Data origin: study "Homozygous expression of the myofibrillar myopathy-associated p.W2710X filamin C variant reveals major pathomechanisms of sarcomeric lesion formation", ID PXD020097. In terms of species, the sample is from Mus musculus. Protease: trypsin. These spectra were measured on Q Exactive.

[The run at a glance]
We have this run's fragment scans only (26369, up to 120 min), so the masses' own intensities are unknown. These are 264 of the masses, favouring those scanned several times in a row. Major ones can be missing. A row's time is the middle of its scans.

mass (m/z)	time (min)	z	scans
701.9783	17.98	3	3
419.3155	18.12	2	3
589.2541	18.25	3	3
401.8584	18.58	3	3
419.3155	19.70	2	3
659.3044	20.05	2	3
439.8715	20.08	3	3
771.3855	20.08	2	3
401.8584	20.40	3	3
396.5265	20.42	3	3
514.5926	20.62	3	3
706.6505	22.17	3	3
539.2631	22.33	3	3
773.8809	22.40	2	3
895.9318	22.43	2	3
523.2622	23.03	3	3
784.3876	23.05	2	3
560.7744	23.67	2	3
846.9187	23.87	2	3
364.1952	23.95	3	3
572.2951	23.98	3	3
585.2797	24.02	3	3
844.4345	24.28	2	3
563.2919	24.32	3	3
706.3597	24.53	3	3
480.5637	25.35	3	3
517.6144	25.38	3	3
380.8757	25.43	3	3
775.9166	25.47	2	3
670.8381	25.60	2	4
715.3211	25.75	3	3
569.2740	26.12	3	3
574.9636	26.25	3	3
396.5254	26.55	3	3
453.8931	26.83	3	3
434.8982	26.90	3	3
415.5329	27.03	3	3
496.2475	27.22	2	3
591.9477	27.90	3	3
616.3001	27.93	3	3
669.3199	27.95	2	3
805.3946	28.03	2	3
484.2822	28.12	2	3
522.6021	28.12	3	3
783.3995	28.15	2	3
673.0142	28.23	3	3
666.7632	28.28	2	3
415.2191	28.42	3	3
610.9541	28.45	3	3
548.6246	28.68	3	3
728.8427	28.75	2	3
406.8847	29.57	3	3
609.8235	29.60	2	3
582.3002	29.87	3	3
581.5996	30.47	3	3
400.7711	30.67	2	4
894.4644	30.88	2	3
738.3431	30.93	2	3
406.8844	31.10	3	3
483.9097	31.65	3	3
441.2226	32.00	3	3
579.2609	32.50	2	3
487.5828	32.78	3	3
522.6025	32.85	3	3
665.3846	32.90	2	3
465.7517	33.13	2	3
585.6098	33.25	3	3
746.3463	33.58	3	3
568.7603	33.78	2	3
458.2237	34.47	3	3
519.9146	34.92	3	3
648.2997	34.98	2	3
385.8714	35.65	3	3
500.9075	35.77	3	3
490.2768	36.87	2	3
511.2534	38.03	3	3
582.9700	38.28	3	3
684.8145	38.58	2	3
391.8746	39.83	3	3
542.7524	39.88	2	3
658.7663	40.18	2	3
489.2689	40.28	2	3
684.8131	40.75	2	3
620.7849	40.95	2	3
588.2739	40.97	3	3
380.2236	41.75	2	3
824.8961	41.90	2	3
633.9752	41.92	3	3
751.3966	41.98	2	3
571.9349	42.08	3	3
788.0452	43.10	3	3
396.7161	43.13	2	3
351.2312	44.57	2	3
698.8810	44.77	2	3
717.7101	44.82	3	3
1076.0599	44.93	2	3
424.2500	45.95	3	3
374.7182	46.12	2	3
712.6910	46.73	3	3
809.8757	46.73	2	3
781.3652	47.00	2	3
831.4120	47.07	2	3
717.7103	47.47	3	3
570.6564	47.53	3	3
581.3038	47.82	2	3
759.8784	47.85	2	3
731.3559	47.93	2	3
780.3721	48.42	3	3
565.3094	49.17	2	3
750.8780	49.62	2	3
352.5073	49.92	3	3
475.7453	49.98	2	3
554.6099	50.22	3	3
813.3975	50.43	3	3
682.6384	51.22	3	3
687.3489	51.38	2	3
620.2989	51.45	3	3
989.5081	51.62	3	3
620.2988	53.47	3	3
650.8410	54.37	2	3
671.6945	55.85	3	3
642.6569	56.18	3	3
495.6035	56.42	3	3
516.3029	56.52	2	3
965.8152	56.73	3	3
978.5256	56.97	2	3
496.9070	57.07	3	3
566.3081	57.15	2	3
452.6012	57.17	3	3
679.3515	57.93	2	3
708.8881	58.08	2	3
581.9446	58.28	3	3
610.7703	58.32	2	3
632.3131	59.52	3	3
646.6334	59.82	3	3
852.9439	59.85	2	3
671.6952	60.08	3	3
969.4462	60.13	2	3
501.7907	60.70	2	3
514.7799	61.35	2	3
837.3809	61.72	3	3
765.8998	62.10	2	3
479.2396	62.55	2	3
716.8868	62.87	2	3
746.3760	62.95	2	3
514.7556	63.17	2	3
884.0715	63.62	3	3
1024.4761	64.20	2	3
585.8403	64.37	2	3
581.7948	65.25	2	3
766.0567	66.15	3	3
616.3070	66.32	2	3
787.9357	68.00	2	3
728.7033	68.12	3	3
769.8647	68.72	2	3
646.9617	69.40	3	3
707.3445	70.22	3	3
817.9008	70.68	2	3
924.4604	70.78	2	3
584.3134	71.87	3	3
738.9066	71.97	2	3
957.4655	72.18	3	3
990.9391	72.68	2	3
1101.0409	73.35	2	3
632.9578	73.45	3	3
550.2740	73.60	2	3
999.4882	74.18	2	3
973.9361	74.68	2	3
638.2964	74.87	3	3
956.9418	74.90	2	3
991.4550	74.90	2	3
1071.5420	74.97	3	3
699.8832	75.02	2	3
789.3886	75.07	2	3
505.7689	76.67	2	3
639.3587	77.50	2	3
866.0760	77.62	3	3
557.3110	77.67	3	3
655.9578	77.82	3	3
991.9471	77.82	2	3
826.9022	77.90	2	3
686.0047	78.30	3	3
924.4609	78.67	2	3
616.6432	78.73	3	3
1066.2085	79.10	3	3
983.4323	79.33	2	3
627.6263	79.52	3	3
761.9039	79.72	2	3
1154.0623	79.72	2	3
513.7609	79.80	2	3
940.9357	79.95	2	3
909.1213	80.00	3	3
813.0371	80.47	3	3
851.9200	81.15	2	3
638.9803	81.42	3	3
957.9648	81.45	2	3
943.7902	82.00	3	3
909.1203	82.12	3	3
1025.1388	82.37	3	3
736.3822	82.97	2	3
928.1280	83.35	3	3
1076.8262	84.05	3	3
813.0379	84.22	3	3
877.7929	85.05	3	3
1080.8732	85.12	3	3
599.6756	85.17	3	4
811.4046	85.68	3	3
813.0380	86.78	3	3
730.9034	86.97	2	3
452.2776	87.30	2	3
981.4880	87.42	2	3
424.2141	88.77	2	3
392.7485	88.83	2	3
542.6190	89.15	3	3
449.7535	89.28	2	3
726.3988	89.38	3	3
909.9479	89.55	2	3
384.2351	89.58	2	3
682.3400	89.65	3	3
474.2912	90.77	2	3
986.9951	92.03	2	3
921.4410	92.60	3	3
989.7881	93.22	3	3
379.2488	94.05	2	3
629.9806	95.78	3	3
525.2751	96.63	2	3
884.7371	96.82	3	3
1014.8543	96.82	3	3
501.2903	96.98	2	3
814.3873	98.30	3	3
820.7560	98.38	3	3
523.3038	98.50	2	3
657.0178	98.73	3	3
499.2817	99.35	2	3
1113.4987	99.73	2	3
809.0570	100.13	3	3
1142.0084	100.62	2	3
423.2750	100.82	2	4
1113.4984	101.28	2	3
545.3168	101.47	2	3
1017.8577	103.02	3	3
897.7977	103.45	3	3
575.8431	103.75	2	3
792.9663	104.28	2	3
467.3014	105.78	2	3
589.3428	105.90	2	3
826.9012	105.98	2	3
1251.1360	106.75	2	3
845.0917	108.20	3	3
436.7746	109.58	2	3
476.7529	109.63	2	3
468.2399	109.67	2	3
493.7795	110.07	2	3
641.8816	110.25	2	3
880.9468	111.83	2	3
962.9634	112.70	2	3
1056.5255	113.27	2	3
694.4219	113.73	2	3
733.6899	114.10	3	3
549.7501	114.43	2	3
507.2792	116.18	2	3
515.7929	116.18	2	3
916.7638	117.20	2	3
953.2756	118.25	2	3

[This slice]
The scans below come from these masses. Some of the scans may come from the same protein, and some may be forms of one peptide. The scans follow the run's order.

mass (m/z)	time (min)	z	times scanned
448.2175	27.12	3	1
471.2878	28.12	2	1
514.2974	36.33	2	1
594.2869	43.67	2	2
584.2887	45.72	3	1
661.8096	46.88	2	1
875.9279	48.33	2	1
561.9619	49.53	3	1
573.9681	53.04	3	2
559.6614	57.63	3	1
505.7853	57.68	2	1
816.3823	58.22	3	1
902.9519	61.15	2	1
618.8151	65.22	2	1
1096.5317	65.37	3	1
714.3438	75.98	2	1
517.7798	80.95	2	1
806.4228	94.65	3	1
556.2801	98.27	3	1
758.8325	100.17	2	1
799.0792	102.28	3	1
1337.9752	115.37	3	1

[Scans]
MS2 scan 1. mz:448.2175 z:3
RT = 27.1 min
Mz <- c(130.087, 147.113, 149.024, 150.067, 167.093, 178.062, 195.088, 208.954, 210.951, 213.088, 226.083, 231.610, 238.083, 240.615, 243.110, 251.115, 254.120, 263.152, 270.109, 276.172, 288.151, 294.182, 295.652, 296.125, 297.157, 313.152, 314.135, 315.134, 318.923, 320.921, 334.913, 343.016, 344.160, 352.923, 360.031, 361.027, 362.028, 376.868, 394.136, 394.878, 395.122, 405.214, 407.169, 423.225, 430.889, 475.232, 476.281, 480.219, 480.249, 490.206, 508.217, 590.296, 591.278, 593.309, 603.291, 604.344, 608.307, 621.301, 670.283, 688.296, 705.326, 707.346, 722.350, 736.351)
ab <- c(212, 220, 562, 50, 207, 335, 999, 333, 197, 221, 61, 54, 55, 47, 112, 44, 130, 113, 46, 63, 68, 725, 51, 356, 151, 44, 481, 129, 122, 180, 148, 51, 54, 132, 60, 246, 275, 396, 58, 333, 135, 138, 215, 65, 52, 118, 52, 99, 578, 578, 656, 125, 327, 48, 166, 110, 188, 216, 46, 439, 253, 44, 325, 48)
Marked peaks: nothing assigned
Possible peptides: not identified

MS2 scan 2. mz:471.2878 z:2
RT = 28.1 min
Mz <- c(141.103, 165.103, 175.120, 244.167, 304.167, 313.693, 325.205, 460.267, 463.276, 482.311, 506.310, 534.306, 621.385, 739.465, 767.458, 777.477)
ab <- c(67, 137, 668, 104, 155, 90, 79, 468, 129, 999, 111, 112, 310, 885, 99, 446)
Marked peaks: y1 +R (175.120) | y4 +PPL (482.311) | b2 +FK[+27.9949] (304.167) | b3 +R (460.267) | b6 +PPL (767.458) | y5-NH3 (621.385) | y6-NH3 (777.477) | a6 (739.465)
Possible peptides:
1. FK[+27.9949]RPPLR (prob. 85%)
2. [+27.9949]-FKRPPLR (prob. 5%)
The fragments leave the site open.
Protein: Troponin I, slow skeletal muscle (Tnni1, Q9WUZ5) (or a close relative)

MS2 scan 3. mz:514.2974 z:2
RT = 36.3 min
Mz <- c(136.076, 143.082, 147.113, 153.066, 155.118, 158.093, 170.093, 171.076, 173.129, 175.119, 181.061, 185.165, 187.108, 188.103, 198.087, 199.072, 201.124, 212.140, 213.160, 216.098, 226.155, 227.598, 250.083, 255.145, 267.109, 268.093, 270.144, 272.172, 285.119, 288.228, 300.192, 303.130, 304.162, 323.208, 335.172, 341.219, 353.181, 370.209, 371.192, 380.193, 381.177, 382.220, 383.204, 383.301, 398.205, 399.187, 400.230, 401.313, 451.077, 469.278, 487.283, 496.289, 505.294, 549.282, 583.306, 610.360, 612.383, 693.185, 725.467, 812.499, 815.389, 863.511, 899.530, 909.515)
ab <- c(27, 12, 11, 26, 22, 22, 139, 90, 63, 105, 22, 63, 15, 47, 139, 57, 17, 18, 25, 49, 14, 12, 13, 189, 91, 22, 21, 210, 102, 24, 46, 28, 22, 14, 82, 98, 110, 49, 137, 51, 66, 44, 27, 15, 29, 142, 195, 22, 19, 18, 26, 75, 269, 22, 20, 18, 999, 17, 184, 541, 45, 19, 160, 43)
Marked peaks: y1 +R (175.119) | y2 +P (272.172) | y3 +Q (400.230) | y5 +VI (612.383) | y6 +I (725.467) | y7 +S (812.499) | y8 +S (899.530) | b2 +QS (216.098) | b3 +S (303.130) | y1-NH3 (158.093) | y2-NH3 (255.145) | y3-H2O (382.220) | y3-NH3 (383.204) | y4-NH3 (496.289) | b2-H2O (198.087) | b2-NH3 (199.072) | b3-H2O (285.119) | b4-H2O (398.205) | b4-NH3 (399.187) | b6-H2O (610.360) | a2 (188.103) | parent-H2O(2+) (505.294) | internal-SI-CO (173.129) | internal-IV-CO (185.165) | internal-SI (201.124) | internal-IV (213.160) | internal-SIV (300.192) | internal-VIQ (341.219)
Possible peptides:
1. QSSIVIQPR (prob. 99%)
Protein: Myotilin (Myot, Q9JIF9)

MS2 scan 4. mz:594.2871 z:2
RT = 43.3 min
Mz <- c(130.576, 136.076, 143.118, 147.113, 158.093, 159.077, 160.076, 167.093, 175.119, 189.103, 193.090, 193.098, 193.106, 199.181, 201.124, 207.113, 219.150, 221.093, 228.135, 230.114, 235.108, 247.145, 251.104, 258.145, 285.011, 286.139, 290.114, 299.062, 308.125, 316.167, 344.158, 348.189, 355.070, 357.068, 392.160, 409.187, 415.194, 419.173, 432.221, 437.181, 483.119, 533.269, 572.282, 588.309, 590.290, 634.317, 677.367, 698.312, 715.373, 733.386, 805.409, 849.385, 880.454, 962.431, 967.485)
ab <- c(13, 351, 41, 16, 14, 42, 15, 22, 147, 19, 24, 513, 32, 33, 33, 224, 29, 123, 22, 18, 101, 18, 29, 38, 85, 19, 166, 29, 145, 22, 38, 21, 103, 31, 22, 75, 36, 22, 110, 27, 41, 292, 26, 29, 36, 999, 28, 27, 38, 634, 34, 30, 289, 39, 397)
Marked peaks: y1 +R (175.119) | y3 +AE[+57.0215] (432.221) | y4 +T (533.269) | y5 +T (634.317) | y6 +V (733.386) | y7 +F (880.454) | y8 +S (967.485) | b2 +GY (221.093) | b3 +S (308.125) | y1-NH3 (158.093) | y2-NH3 (344.158) | y3-NH3 (415.194) | y6-H2O (715.373) | b3-H2O (290.114) | b4-H2O (437.181) | a2 (193.098) | internal-VT (201.124) | internal-SF-CO (207.113) | internal-FV-CO (219.150) | internal-SF (235.108) | internal-FV (247.145) | internal-YS (251.104) | internal-FVT (348.189) | imm(Y) (136.076)
Possible peptides:
1. GYSFVTTAE[+57.0215]R (prob. 75%)
Protein: Actin, alpha skeletal muscle (Acta1, P68134) (or a close relative), if the peptide is right

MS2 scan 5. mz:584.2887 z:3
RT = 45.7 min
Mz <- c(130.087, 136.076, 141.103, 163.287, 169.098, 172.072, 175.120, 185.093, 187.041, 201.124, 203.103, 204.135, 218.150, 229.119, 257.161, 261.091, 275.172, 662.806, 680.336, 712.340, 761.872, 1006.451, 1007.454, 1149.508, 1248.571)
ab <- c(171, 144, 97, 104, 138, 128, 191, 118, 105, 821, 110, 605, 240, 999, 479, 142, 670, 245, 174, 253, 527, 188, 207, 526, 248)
Marked peaks: y2 +AK (218.150) | y10(2+) (662.806) | y11(2+) +V (712.340) | y12(2+) +V (761.872) | b2 +VE (229.119) | y1-NH3 (130.087) | a2 (201.124) | imm(Y) (136.076)
Possible peptides:
1. VEVVDEERYDIE[+57.0215]AK (prob. 5%)
2. VEVVDEE[+57.0215]RYDIEAK (prob. 5%)
3. VEVVDE[+57.0215]ERYDIEAK (prob. 5%)
4. VEVVDEERYDIEAK[+57.0215] (prob. 5%)
The fragments leave the site open.
Protein: Troponin I, slow skeletal muscle (Tnni1, Q9WUZ5), if the peptide is right

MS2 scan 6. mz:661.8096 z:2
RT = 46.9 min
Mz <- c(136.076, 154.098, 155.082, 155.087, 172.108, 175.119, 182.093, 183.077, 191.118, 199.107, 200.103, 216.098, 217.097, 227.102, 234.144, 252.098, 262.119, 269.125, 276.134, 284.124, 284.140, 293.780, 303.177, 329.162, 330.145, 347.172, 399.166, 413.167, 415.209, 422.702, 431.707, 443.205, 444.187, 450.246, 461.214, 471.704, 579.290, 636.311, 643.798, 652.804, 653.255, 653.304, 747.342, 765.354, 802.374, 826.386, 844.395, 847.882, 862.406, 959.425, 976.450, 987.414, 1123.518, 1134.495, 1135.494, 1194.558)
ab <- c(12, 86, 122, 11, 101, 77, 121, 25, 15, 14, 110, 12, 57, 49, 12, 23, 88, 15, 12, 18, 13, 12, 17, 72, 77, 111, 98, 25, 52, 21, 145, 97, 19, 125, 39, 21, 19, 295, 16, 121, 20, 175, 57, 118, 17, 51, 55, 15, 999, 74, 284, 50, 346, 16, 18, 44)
Marked peaks: y1 +R (175.119) | y2 +Q (303.177) | y3 +F (450.246) | y4 +E (579.290) | y5 +G (636.311) | y6 +E (765.354) | y7 +P (862.406) | y7(2+) (431.707) | y8 +N (976.450) | y9 +F (1123.518) | y10 +A (1194.558) | b2 +QA (200.103) | b3 +F (347.172) | b4 +N (461.214) | y6-H2O (747.342) | y7-H2O (844.395) | y7-H2O(2+) (422.702) | y8-NH3 (959.425) | b2-H2O (182.093) | b2-NH3 (183.077) | b3-H2O (329.162) | b3-NH3 (330.145) | b4-H2O (443.205) | b4-NH3 (444.187) | a2 (172.108) | parent-H2O(2+) (652.804) | internal-PE-CO (199.107) | internal-PE (227.102) | internal-FN (262.119) | internal-FQ (276.134) | internal-PEG (284.124) | internal-PEGE (413.167) | parent-H2O(2+) isotope (653.304)
Possible peptides:
1. QAFNPEGEFQR (prob. 99%)
Protein: Myotilin (Myot, Q9JIF9)

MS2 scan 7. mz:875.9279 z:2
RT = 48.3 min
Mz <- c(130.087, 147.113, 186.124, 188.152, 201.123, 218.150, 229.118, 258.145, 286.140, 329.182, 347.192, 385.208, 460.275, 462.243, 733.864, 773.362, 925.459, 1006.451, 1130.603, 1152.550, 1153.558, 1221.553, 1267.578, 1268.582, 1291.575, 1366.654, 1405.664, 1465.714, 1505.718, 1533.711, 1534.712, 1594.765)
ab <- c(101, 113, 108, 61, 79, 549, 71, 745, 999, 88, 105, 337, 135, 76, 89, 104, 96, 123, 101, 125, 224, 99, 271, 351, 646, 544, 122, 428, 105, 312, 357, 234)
Marked peaks: y1 +K (147.113) | y2 +A (218.150) | y3 +E (347.192) | y4 +I (460.275) | y9 (1152.550) | y10 +D (1267.578) | y11 +V (1366.654) | y12 +V (1465.714) | y13 +E (1594.765) | b2 +[+57.0215]-VE (286.140) | b3 +V (385.208) | b10 (1291.575) | b12 +IE (1533.711) | y1-NH3 (130.087) | y2-NH3 (201.123) | y3-H2O (329.182) | a2 (258.145) | a12 (1505.718) | internal-EV (229.118) | y10 isotope (1268.582) | b12 isotope (1534.712)
Possible peptides:
1. [+57.0215]-VEVVDEERYDIEAK (prob. 85%)
Protein: Troponin I, slow skeletal muscle (Tnni1, Q9WUZ5)

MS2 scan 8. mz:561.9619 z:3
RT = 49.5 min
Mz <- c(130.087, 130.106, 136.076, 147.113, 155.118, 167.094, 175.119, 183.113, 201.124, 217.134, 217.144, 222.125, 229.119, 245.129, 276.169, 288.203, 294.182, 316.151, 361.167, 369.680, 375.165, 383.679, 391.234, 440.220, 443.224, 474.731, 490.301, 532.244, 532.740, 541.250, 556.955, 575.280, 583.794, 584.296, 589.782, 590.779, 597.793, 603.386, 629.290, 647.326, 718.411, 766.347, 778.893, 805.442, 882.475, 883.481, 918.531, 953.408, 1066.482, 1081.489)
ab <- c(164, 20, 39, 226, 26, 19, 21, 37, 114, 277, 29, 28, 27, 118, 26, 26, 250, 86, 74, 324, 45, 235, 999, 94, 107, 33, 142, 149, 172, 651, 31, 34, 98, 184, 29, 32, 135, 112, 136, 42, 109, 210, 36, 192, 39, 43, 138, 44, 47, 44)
Marked peaks: y1 +K (147.113) | y2 +F (294.182) | y3 +P (391.234) | y4 +V (490.301) | y5 +I (603.386) | y6 +D (718.411) | y7 +S (805.442) | y8 +L (918.531) | b4 (443.224) | b6 +EG (629.290) | b7 +H (766.347) | b7(2+) (383.679) | b8(2+) +L (440.220) | b10 +SD (1081.489) | b10(2+) (541.250) | b11(2+) +I (597.793) | b12(2+) +V (647.326) | y1-NH3 (130.087) | y2-H2O (276.169) | b2-NH3 (183.113) | b7-NH3(2+) (375.165) | b9-H2O(2+) (474.731) | b10-H2O(2+) (532.244) | b10-NH3(2+) (532.740) | internal-LS (201.124) | internal-PF-CO (217.134) | internal-DI (229.119) | internal-PF (245.129) | internal-LSD (316.151)
Possible peptides:
1. KAQDEGHLSDIVPFK (prob. 99%)
Protein: Trifunctional enzyme subunit beta, mitochondrial (Hadhb, Q99JY0)

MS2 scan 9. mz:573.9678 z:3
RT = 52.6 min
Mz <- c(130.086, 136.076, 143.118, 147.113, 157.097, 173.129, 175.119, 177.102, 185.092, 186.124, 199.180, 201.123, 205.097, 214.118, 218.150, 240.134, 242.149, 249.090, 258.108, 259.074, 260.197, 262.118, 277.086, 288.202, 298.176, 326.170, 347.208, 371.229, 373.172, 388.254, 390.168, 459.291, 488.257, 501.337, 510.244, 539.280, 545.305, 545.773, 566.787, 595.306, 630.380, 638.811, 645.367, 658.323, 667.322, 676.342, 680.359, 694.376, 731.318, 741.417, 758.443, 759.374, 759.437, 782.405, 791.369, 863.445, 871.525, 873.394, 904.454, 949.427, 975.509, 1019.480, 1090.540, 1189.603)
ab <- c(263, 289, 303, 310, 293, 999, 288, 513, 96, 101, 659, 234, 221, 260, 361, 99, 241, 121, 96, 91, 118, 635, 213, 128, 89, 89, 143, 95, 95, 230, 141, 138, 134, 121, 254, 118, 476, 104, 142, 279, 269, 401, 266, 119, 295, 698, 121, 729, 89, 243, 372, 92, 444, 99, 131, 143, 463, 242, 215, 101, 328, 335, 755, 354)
Marked peaks: y1 +K (147.113) | y2 +A (218.150) | y4 +AV (388.254) | y5 +A (459.291) | y7 +K[+57.0215]D (759.437) | y9 +SE (975.509) | y9(2+) (488.257) | y10 +D (1090.540) | y10(2+) (545.773) | y11 +V (1189.603) | y11(2+) (595.306) | y13(2+) +GL (680.359) | y15(2+) +GF (782.405) | b2 +GV (157.097) | b3 +G (214.118) | y1-NH3 (130.086) | y2-NH3 (201.123) | y4-NH3 (371.229) | a3 (186.124) | internal-AAV (242.149) | internal-DAA (258.108) | internal-GFG (262.118)
Possible peptides:
1. GVGFGLVDSEK[+57.0215]DAAVAK (prob. 45%)
2. GVGFGLVDSEKD[+57.0215]AAVAK (prob. 25%)
The fragments leave the site open.
Protein: Calsequestrin-1 (Casq1, O09165), if the peptide is right

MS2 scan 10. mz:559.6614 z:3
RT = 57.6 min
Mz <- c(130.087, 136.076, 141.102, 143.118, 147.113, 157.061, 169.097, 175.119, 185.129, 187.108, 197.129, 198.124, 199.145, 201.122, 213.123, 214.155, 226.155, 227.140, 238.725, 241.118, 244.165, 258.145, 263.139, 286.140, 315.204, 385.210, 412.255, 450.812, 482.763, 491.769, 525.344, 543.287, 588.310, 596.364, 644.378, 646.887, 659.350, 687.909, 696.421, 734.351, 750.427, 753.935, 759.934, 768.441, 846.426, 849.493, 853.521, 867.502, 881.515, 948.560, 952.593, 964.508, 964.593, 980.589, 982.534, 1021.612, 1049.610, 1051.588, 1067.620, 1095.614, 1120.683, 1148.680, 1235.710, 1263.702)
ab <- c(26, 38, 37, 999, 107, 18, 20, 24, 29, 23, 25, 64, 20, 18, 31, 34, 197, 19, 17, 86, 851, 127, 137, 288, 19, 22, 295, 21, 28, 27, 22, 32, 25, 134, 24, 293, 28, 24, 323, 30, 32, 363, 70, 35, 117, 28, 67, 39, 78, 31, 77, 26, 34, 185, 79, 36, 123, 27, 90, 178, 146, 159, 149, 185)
Marked peaks: y1 +K (147.113) | y2 +P (244.165) | y3 +A (315.204) | y4 +P (412.255) | y5 +L (525.344) | y10 (1120.683) | y11(2+) +A (596.364) | y12(2+) +T (646.887) | y13(2+) +V (696.421) | y14(2+) +D (753.935) | b2 +[+57.0215]-LD (286.140) | b3 +V (385.210) | b9 (1051.588) | y1-NH3 (130.087) | y2-H2O (226.155) | y2-NH3 (227.140) | y13-NH3(2+) (687.909) | a1 (143.118) | a2 (258.145) | internal-PA-CO (141.102) | internal-PA (169.097) | internal-VT (201.122)
Possible peptides:
1. [+57.0215]-LDVTARPIQTLPAPK (prob. 85%)
Protein: Myotilin (Myot, Q9JIF9)

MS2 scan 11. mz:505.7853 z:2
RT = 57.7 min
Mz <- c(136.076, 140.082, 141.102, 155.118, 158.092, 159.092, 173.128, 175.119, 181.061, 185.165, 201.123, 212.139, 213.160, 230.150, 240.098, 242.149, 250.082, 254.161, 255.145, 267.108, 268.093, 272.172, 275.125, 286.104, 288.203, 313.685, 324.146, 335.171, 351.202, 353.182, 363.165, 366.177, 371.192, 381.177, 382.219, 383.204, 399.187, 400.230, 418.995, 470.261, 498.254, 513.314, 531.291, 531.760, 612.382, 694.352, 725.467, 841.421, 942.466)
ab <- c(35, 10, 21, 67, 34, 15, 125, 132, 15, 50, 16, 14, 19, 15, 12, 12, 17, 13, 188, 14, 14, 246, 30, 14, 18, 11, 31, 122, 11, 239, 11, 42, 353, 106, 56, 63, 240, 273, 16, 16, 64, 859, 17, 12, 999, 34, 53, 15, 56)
Relative to scan 3, the neutral mass is about 17.02 Da lighter. Shared peaks include scan 3's y1, y2, y3, y5 and y6. Moved by the same mass: that scan's b3 to 286.104.
Marked peaks: y1 +R (175.119) | y2 +P (272.172) | y3 +Q (400.230) | y4 +I (513.314) | y5 +V (612.382) | y6 +I (725.467) | b3 +[-17.0265]-QSS (286.104) | b4 +I (399.187) | b5 +V (498.254) | y1-NH3 (158.092) | y2-H2O (254.161) | y2-NH3 (255.145) | y3-H2O (382.219) | y3-NH3 (383.204) | b2-H2O (181.061) | b3-H2O (268.093) | b4-H2O (381.177) | a4 (371.192) | a5 (470.261) | internal-SI-CO (173.128) | internal-IV-CO (185.165) | internal-SI (201.123) | internal-IV (213.160) | internal-IQ (242.149)
Possible peptides:
1. [-17.0265]-QSSIVIQPR (prob. 99%)
Protein: Myotilin (Myot, Q9JIF9)

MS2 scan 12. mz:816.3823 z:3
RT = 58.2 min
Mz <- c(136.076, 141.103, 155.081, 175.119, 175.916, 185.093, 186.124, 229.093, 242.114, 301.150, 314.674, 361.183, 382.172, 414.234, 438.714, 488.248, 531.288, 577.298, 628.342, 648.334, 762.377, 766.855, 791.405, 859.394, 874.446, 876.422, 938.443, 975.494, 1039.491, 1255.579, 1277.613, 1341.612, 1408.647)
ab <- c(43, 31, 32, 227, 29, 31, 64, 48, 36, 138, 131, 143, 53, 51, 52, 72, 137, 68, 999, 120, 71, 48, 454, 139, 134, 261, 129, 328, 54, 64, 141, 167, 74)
Marked peaks: y1 +R (175.119) | y3 +AD (361.183) | y5 +GI (531.288) | y6 +P (628.342) | y6(2+) (314.674) | y7 +Y (791.405) | y8 +M[+15.9949] (938.443) | y9 +T (1039.491) | y13 (1341.612) | b1 +[+57.0215]-K (186.124) | b2 +D (301.150) | b3 +L (414.234) | b4 +Y (577.298) | b5 +A (648.334) | b6 +N (762.377) | b7 +N (876.422) | b7(2+) (438.714) | b8 +V (975.494) | b8(2+) (488.248) | b13 (1408.647) | y8-CH4SO (874.446) | y13-CH4SO (1277.613) | b7-NH3 (859.394) | internal-PG (155.081) | internal-NN (229.093) | imm(Y) (136.076)
Possible peptides:
1. [+57.0215]-KDLYANNVMSGGTTM[+15.9949]YPGIADR (prob. 85%)
2. K[+57.0215]DLYANNVMSGGTTM[+15.9949]YPGIADR (prob. 5%)
The fragments leave the site open.
Protein: Actin, alpha skeletal muscle (Acta1, P68134)

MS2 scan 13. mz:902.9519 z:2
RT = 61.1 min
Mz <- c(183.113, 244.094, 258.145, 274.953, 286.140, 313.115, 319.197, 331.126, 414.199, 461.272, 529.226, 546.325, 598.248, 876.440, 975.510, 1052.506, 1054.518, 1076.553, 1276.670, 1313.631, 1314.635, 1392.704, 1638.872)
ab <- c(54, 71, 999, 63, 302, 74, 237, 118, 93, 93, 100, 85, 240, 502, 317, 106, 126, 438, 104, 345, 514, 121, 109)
Marked peaks: y3 +TAK (319.197) | y5 +VQ (546.325) | y8 +SNE (876.440) | y9 +V (975.510) | y10 +T (1076.553) | y12 +SL (1276.670) | b2 +[+57.0215]-DI (286.140) | b3 +Q (414.199) | b4 +D (529.226) | b5-H2O (598.248) | a2 (258.145) | internal-QD (244.094) | internal-QDS-H2O (313.115) | internal-QDS (331.126)
Possible peptides:
1. [+57.0215]-DIQDSLTVSNEVQTAK (prob. 70%)
Protein: F-actin-capping protein subunit alpha-2 (Capza2, P47754), if the peptide is right

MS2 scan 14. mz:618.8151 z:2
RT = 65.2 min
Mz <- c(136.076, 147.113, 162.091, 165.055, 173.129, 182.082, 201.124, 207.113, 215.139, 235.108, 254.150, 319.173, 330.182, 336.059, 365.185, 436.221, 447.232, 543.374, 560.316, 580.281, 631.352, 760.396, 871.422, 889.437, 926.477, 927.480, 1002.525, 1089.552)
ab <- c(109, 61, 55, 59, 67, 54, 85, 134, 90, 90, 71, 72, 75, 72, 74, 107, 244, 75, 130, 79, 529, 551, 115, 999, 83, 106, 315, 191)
Marked peaks: nothing assigned
Possible peptides: not identified

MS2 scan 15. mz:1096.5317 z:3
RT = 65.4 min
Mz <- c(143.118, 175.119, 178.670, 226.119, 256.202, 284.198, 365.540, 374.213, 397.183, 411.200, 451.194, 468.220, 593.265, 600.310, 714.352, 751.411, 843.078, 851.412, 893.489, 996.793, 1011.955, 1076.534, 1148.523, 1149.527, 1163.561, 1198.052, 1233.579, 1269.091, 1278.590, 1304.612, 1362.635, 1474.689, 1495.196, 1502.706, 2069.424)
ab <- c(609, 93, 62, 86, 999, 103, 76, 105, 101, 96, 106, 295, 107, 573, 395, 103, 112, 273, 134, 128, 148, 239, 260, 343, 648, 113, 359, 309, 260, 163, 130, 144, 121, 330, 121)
Marked peaks: y1 +R (175.119) | y3 +QA (374.213) | y5 +PE (600.310) | y6 +N (714.352) | y7 +H (851.412) | y9 +PQ (1076.534) | y10 +S (1163.561) | y11 +D (1278.590) | y20(2+) (1148.523) | y21(2+) +V (1198.052) | y22(2+) +A (1233.579) | y23(2+) +A (1269.091) | y24(2+) +A (1304.612) | y28(2+) (1502.706) | b2 +[+57.0215]-LL (284.198) | b7 (751.411) | b9 +AA (893.489) | a1 (143.118) | a2 (256.202) | internal-PQ (226.119) | internal-GPQN (397.183) | internal-PQNA (411.200)
Possible peptides:
1. [+57.0215]-LLGPQNAAAVFQAQNSDVQDSPQHNPEQAR (prob. 25%)
Protein: Myotilin (Myot, Q9JIF9), if the peptide is right

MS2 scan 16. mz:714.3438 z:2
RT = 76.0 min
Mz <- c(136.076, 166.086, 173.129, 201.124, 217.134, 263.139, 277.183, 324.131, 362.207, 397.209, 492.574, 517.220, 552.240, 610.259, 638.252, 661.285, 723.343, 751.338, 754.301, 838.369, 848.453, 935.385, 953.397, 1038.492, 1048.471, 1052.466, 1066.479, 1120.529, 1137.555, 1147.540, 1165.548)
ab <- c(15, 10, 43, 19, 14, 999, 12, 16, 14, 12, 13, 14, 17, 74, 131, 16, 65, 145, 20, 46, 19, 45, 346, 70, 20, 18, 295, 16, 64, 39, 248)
Marked peaks: y1 +F (166.086) | y2 +P (263.139) | y3 +V (362.207) | b6 (638.252) | b7 +L (751.338) | b8 +S (838.369) | b9 +D (953.397) | b10 +I (1066.479) | b11 +V (1165.548) | b9-H2O (935.385) | b10-H2O (1048.471) | b11-H2O (1147.540) | a6 (610.259) | a7 (723.343) | a10 (1038.492) | a11 (1137.555) | internal-LS-CO (173.129) | internal-LS (201.124) | internal-EGH (324.131)
Possible peptides:
1. AQDEGHLSDIVPF (prob. 99%)
Protein: Trifunctional enzyme subunit beta, mitochondrial (Hadhb, Q99JY0)

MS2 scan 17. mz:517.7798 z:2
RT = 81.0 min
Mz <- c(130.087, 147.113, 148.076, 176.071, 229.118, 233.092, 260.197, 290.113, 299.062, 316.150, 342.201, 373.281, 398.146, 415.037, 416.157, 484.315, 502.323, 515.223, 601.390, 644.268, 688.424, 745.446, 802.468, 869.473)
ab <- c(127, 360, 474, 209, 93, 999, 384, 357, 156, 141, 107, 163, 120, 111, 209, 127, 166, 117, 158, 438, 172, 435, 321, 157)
Marked peaks: y1 +K (147.113) | y2 +L (260.197) | y3 +L (373.281) | y4 +E (502.323) | y5 +V (601.390) | y6 +S (688.424) | y7 +G (745.446) | y8 +G (802.468) | b1 +[+27.9949]-F (176.071) | b2 +G (233.092) | b3 +G (290.113) | y1-NH3 (130.087) | y4-H2O (484.315) | b5-H2O (416.157) | b6-H2O (515.223) | b7-H2O (644.268) | a1 (148.076) | internal-VE (229.118) | internal-SVE (316.150) | internal-VEL (342.201)
Possible peptides:
1. [+27.9949]-FGGGSVELLK (prob. 90%)
Protein: Trifunctional enzyme subunit alpha, mitochondrial (Hadha, Q8BMS1)

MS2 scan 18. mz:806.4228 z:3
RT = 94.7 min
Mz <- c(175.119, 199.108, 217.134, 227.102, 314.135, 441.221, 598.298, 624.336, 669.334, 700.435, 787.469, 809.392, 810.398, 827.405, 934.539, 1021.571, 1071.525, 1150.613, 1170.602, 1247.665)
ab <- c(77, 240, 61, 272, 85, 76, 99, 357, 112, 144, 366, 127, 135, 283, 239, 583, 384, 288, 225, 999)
Marked peaks: y1 +R (175.119) | y6 (700.435) | y7 +S (787.469) | y8 +F (934.539) | y9 +S (1021.571) | y10 +E (1150.613) | y11 +P (1247.665) | y11(2+) (624.336) | b5 (598.298) | b6 +A (669.334) | b8 +GT (827.405) | b10 +PF (1071.525) | b11 +V (1170.602) | b8-H2O (809.392) | internal-TP (199.108) | internal-PE (227.102) | internal-PES (314.135)
Possible peptides:
1. EAIFHAGTPFVPESFSGLELLR (prob. 99%)
Protein: Myozenin-3 (Myoz3, Q8R4E4)

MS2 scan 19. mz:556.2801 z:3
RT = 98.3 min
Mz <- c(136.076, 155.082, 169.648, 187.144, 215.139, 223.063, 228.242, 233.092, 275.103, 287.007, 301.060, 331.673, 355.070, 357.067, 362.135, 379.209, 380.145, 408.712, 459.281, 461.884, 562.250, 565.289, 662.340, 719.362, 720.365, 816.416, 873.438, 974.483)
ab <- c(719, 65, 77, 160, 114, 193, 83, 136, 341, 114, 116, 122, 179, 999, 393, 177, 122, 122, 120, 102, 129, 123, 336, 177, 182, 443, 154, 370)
Marked peaks: y3 +GFR (379.209) | y4 +W (565.289) | y5 +P (662.340) | y5(2+) (331.673) | y6 +G (719.362) | y7 +P (816.416) | y7(2+) (408.712) | y8 +G (873.438) | y9 +T (974.483) | b3 +[+42.0106]-SYS (380.145) | b2-H2O (275.103) | b3-H2O (362.135) | b5-H2O (562.250) | internal-GP (155.082) | internal-TL-CO (187.144) | internal-TL (215.139) | imm(Y) (136.076)
Possible peptides:
1. [+42.0106]-SYSVTLTGPGPWGFR (prob. 99%)
Protein: LIM domain-binding protein 3 (Ldb3, Q9JKS4)

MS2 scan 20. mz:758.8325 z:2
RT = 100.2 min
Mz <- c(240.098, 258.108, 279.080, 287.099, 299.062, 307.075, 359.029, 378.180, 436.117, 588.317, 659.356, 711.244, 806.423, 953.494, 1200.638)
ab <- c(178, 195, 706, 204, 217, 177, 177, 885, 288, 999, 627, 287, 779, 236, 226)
Marked peaks: y3 +C[+57.0215]AK (378.180) | y5 +PI (588.317) | y6 +A (659.356) | y7 +F (806.423) | y8 +F (953.494) | b2 +C[+39.9949]Y (307.075) | b3 +E (436.117) | b5 +QF (711.244) | a2 (279.080) | internal-EQ-H2O (240.098) | internal-EQ (258.108)
Possible peptides:
1. C[+39.9949]YEQFFAPIC[+57.0215]AK (prob. 75%)
Protein: LIM domain-binding protein 3 (Ldb3, Q9JKS4), if the peptide is right

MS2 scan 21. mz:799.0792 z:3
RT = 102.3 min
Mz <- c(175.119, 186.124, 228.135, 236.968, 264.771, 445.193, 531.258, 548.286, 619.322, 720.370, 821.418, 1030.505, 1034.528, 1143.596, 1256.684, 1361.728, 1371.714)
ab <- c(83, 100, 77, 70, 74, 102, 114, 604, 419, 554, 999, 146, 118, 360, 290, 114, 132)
Marked peaks: nothing assigned
Possible peptides: not identified

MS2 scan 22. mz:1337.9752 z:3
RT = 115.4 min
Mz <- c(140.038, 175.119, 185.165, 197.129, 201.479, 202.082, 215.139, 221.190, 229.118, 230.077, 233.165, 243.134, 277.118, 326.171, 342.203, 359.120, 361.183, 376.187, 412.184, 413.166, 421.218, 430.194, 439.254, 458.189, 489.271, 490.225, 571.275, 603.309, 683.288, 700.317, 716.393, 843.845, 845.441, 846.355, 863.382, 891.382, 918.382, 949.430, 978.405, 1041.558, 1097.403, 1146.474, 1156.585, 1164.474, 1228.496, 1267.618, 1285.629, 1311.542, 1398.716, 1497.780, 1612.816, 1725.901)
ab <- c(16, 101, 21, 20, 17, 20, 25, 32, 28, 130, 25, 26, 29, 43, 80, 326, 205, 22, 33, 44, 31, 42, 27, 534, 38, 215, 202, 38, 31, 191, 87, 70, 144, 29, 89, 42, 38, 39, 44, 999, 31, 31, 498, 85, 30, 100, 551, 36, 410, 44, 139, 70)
Marked peaks: y1 +R (175.119) | y3 +GE (361.183) | y4 +E (490.225) | y5 +I (603.309) | y6 +L (716.393) | y7 +E (845.441) | y9 +PV (1041.558) | y10 +D (1156.585) | y11 +E (1285.629) | y12 +L (1398.716) | y13 +V (1497.780) | y14 +D (1612.816) | y15 +L (1725.901) | b2 +[+57.0215]-GD (230.077) | b3 +E (359.120) | b4 +V (458.189) | b5 +I (571.275) | b6 +E (700.317) | b7 +Y (863.382) | b8 +D (978.405) | b10 +GE (1164.474) | b11 +F (1311.542) | y11-H2O (1267.618) | b10-H2O (1146.474) | a2 (202.082) | a4 (430.194) | internal-PV (197.129) | internal-TL (215.139) | internal-EV (229.118) | internal-IE (243.134) | internal-EF (277.118) | internal-PVE (326.171) | internal-EVI (342.203) | internal-VEF (376.187) | internal-PVEL (439.254) | internal-LVEF (489.271)
Possible peptides:
1. [+57.0215]-GDEVIEYDGEFSADTLVEFLLDVLEDPVELIEGER (prob. 70%)
Protein: Calsequestrin-1 (Casq1, O09165), if the peptide is right

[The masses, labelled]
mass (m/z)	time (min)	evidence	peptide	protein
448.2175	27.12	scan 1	unassigned	-
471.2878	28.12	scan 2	FK[+27.9949]RPPLR (site uncertain)	Tnni1 (or a close relative)
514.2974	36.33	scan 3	QSSIVIQPR	Myot
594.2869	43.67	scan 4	GYSFVTTAE[+57.0215]R (uncertain)	Acta1 (or a close relative), if the peptide is right
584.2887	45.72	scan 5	VEVVDEERYDIE[+57.0215]AK (only a guess)	Tnni1, if the peptide is right
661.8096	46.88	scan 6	QAFNPEGEFQR	Myot
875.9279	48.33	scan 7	[+57.0215]-VEVVDEERYDIEAK	Tnni1
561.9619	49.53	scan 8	KAQDEGHLSDIVPFK	Hadhb
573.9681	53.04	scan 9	GVGFGLVDSEK[+57.0215]DAAVAK (only a guess)	Casq1, if the peptide is right
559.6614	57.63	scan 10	[+57.0215]-LDVTARPIQTLPAPK	Myot
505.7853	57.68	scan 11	[-17.0265]-QSSIVIQPR	Myot
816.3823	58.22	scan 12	[+57.0215]-KDLYANNVMSGGTTM[+15.9949]YPGIADR (site uncertain)	Acta1
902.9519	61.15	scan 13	[+57.0215]-DIQDSLTVSNEVQTAK (uncertain)	Capza2, if the peptide is right
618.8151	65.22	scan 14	unassigned	-
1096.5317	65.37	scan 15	[+57.0215]-LLGPQNAAAVFQAQNSDVQDSPQHNPEQAR (only a guess)	Myot, if the peptide is right
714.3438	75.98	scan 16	AQDEGHLSDIVPF	Hadhb
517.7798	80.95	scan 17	[+27.9949]-FGGGSVELLK	Hadha
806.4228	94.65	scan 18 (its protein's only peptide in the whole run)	EAIFHAGTPFVPESFSGLELLR	Myoz3 (rests on one peptide)
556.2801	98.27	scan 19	[+42.0106]-SYSVTLTGPGPWGFR	Ldb3
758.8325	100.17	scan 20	C[+39.9949]YEQFFAPIC[+57.0215]AK (uncertain)	Ldb3, if the peptide is right
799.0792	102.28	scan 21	unassigned	-
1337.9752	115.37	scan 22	[+57.0215]-GDEVIEYDGEFSADTLVEFLLDVLEDPVELIEGER (uncertain)	Casq1, if the peptide is right

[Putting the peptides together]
- Scans 2 and 7: 2 peptides of Troponin I, slow skeletal muscle (Tnni1, Q9WUZ5). These scans cover residues 73-86 and 108-114 of its 187 residues. 1 of the peptides could also come from a close relative. Scan 5 may belong here too.
- Scans 3, 6, 10 and 11: 3 peptides of Myotilin (Myot, Q9JIF9). These scans cover residues 37-45, 436-450 and 473-483 of its 496 residues. Scan 15 may belong here too.
- Scans 8 and 16: 2 peptides of Trifunctional enzyme subunit beta, mitochondrial (Hadhb, Q99JY0). These scans cover residues 255-269 of its 475 residues.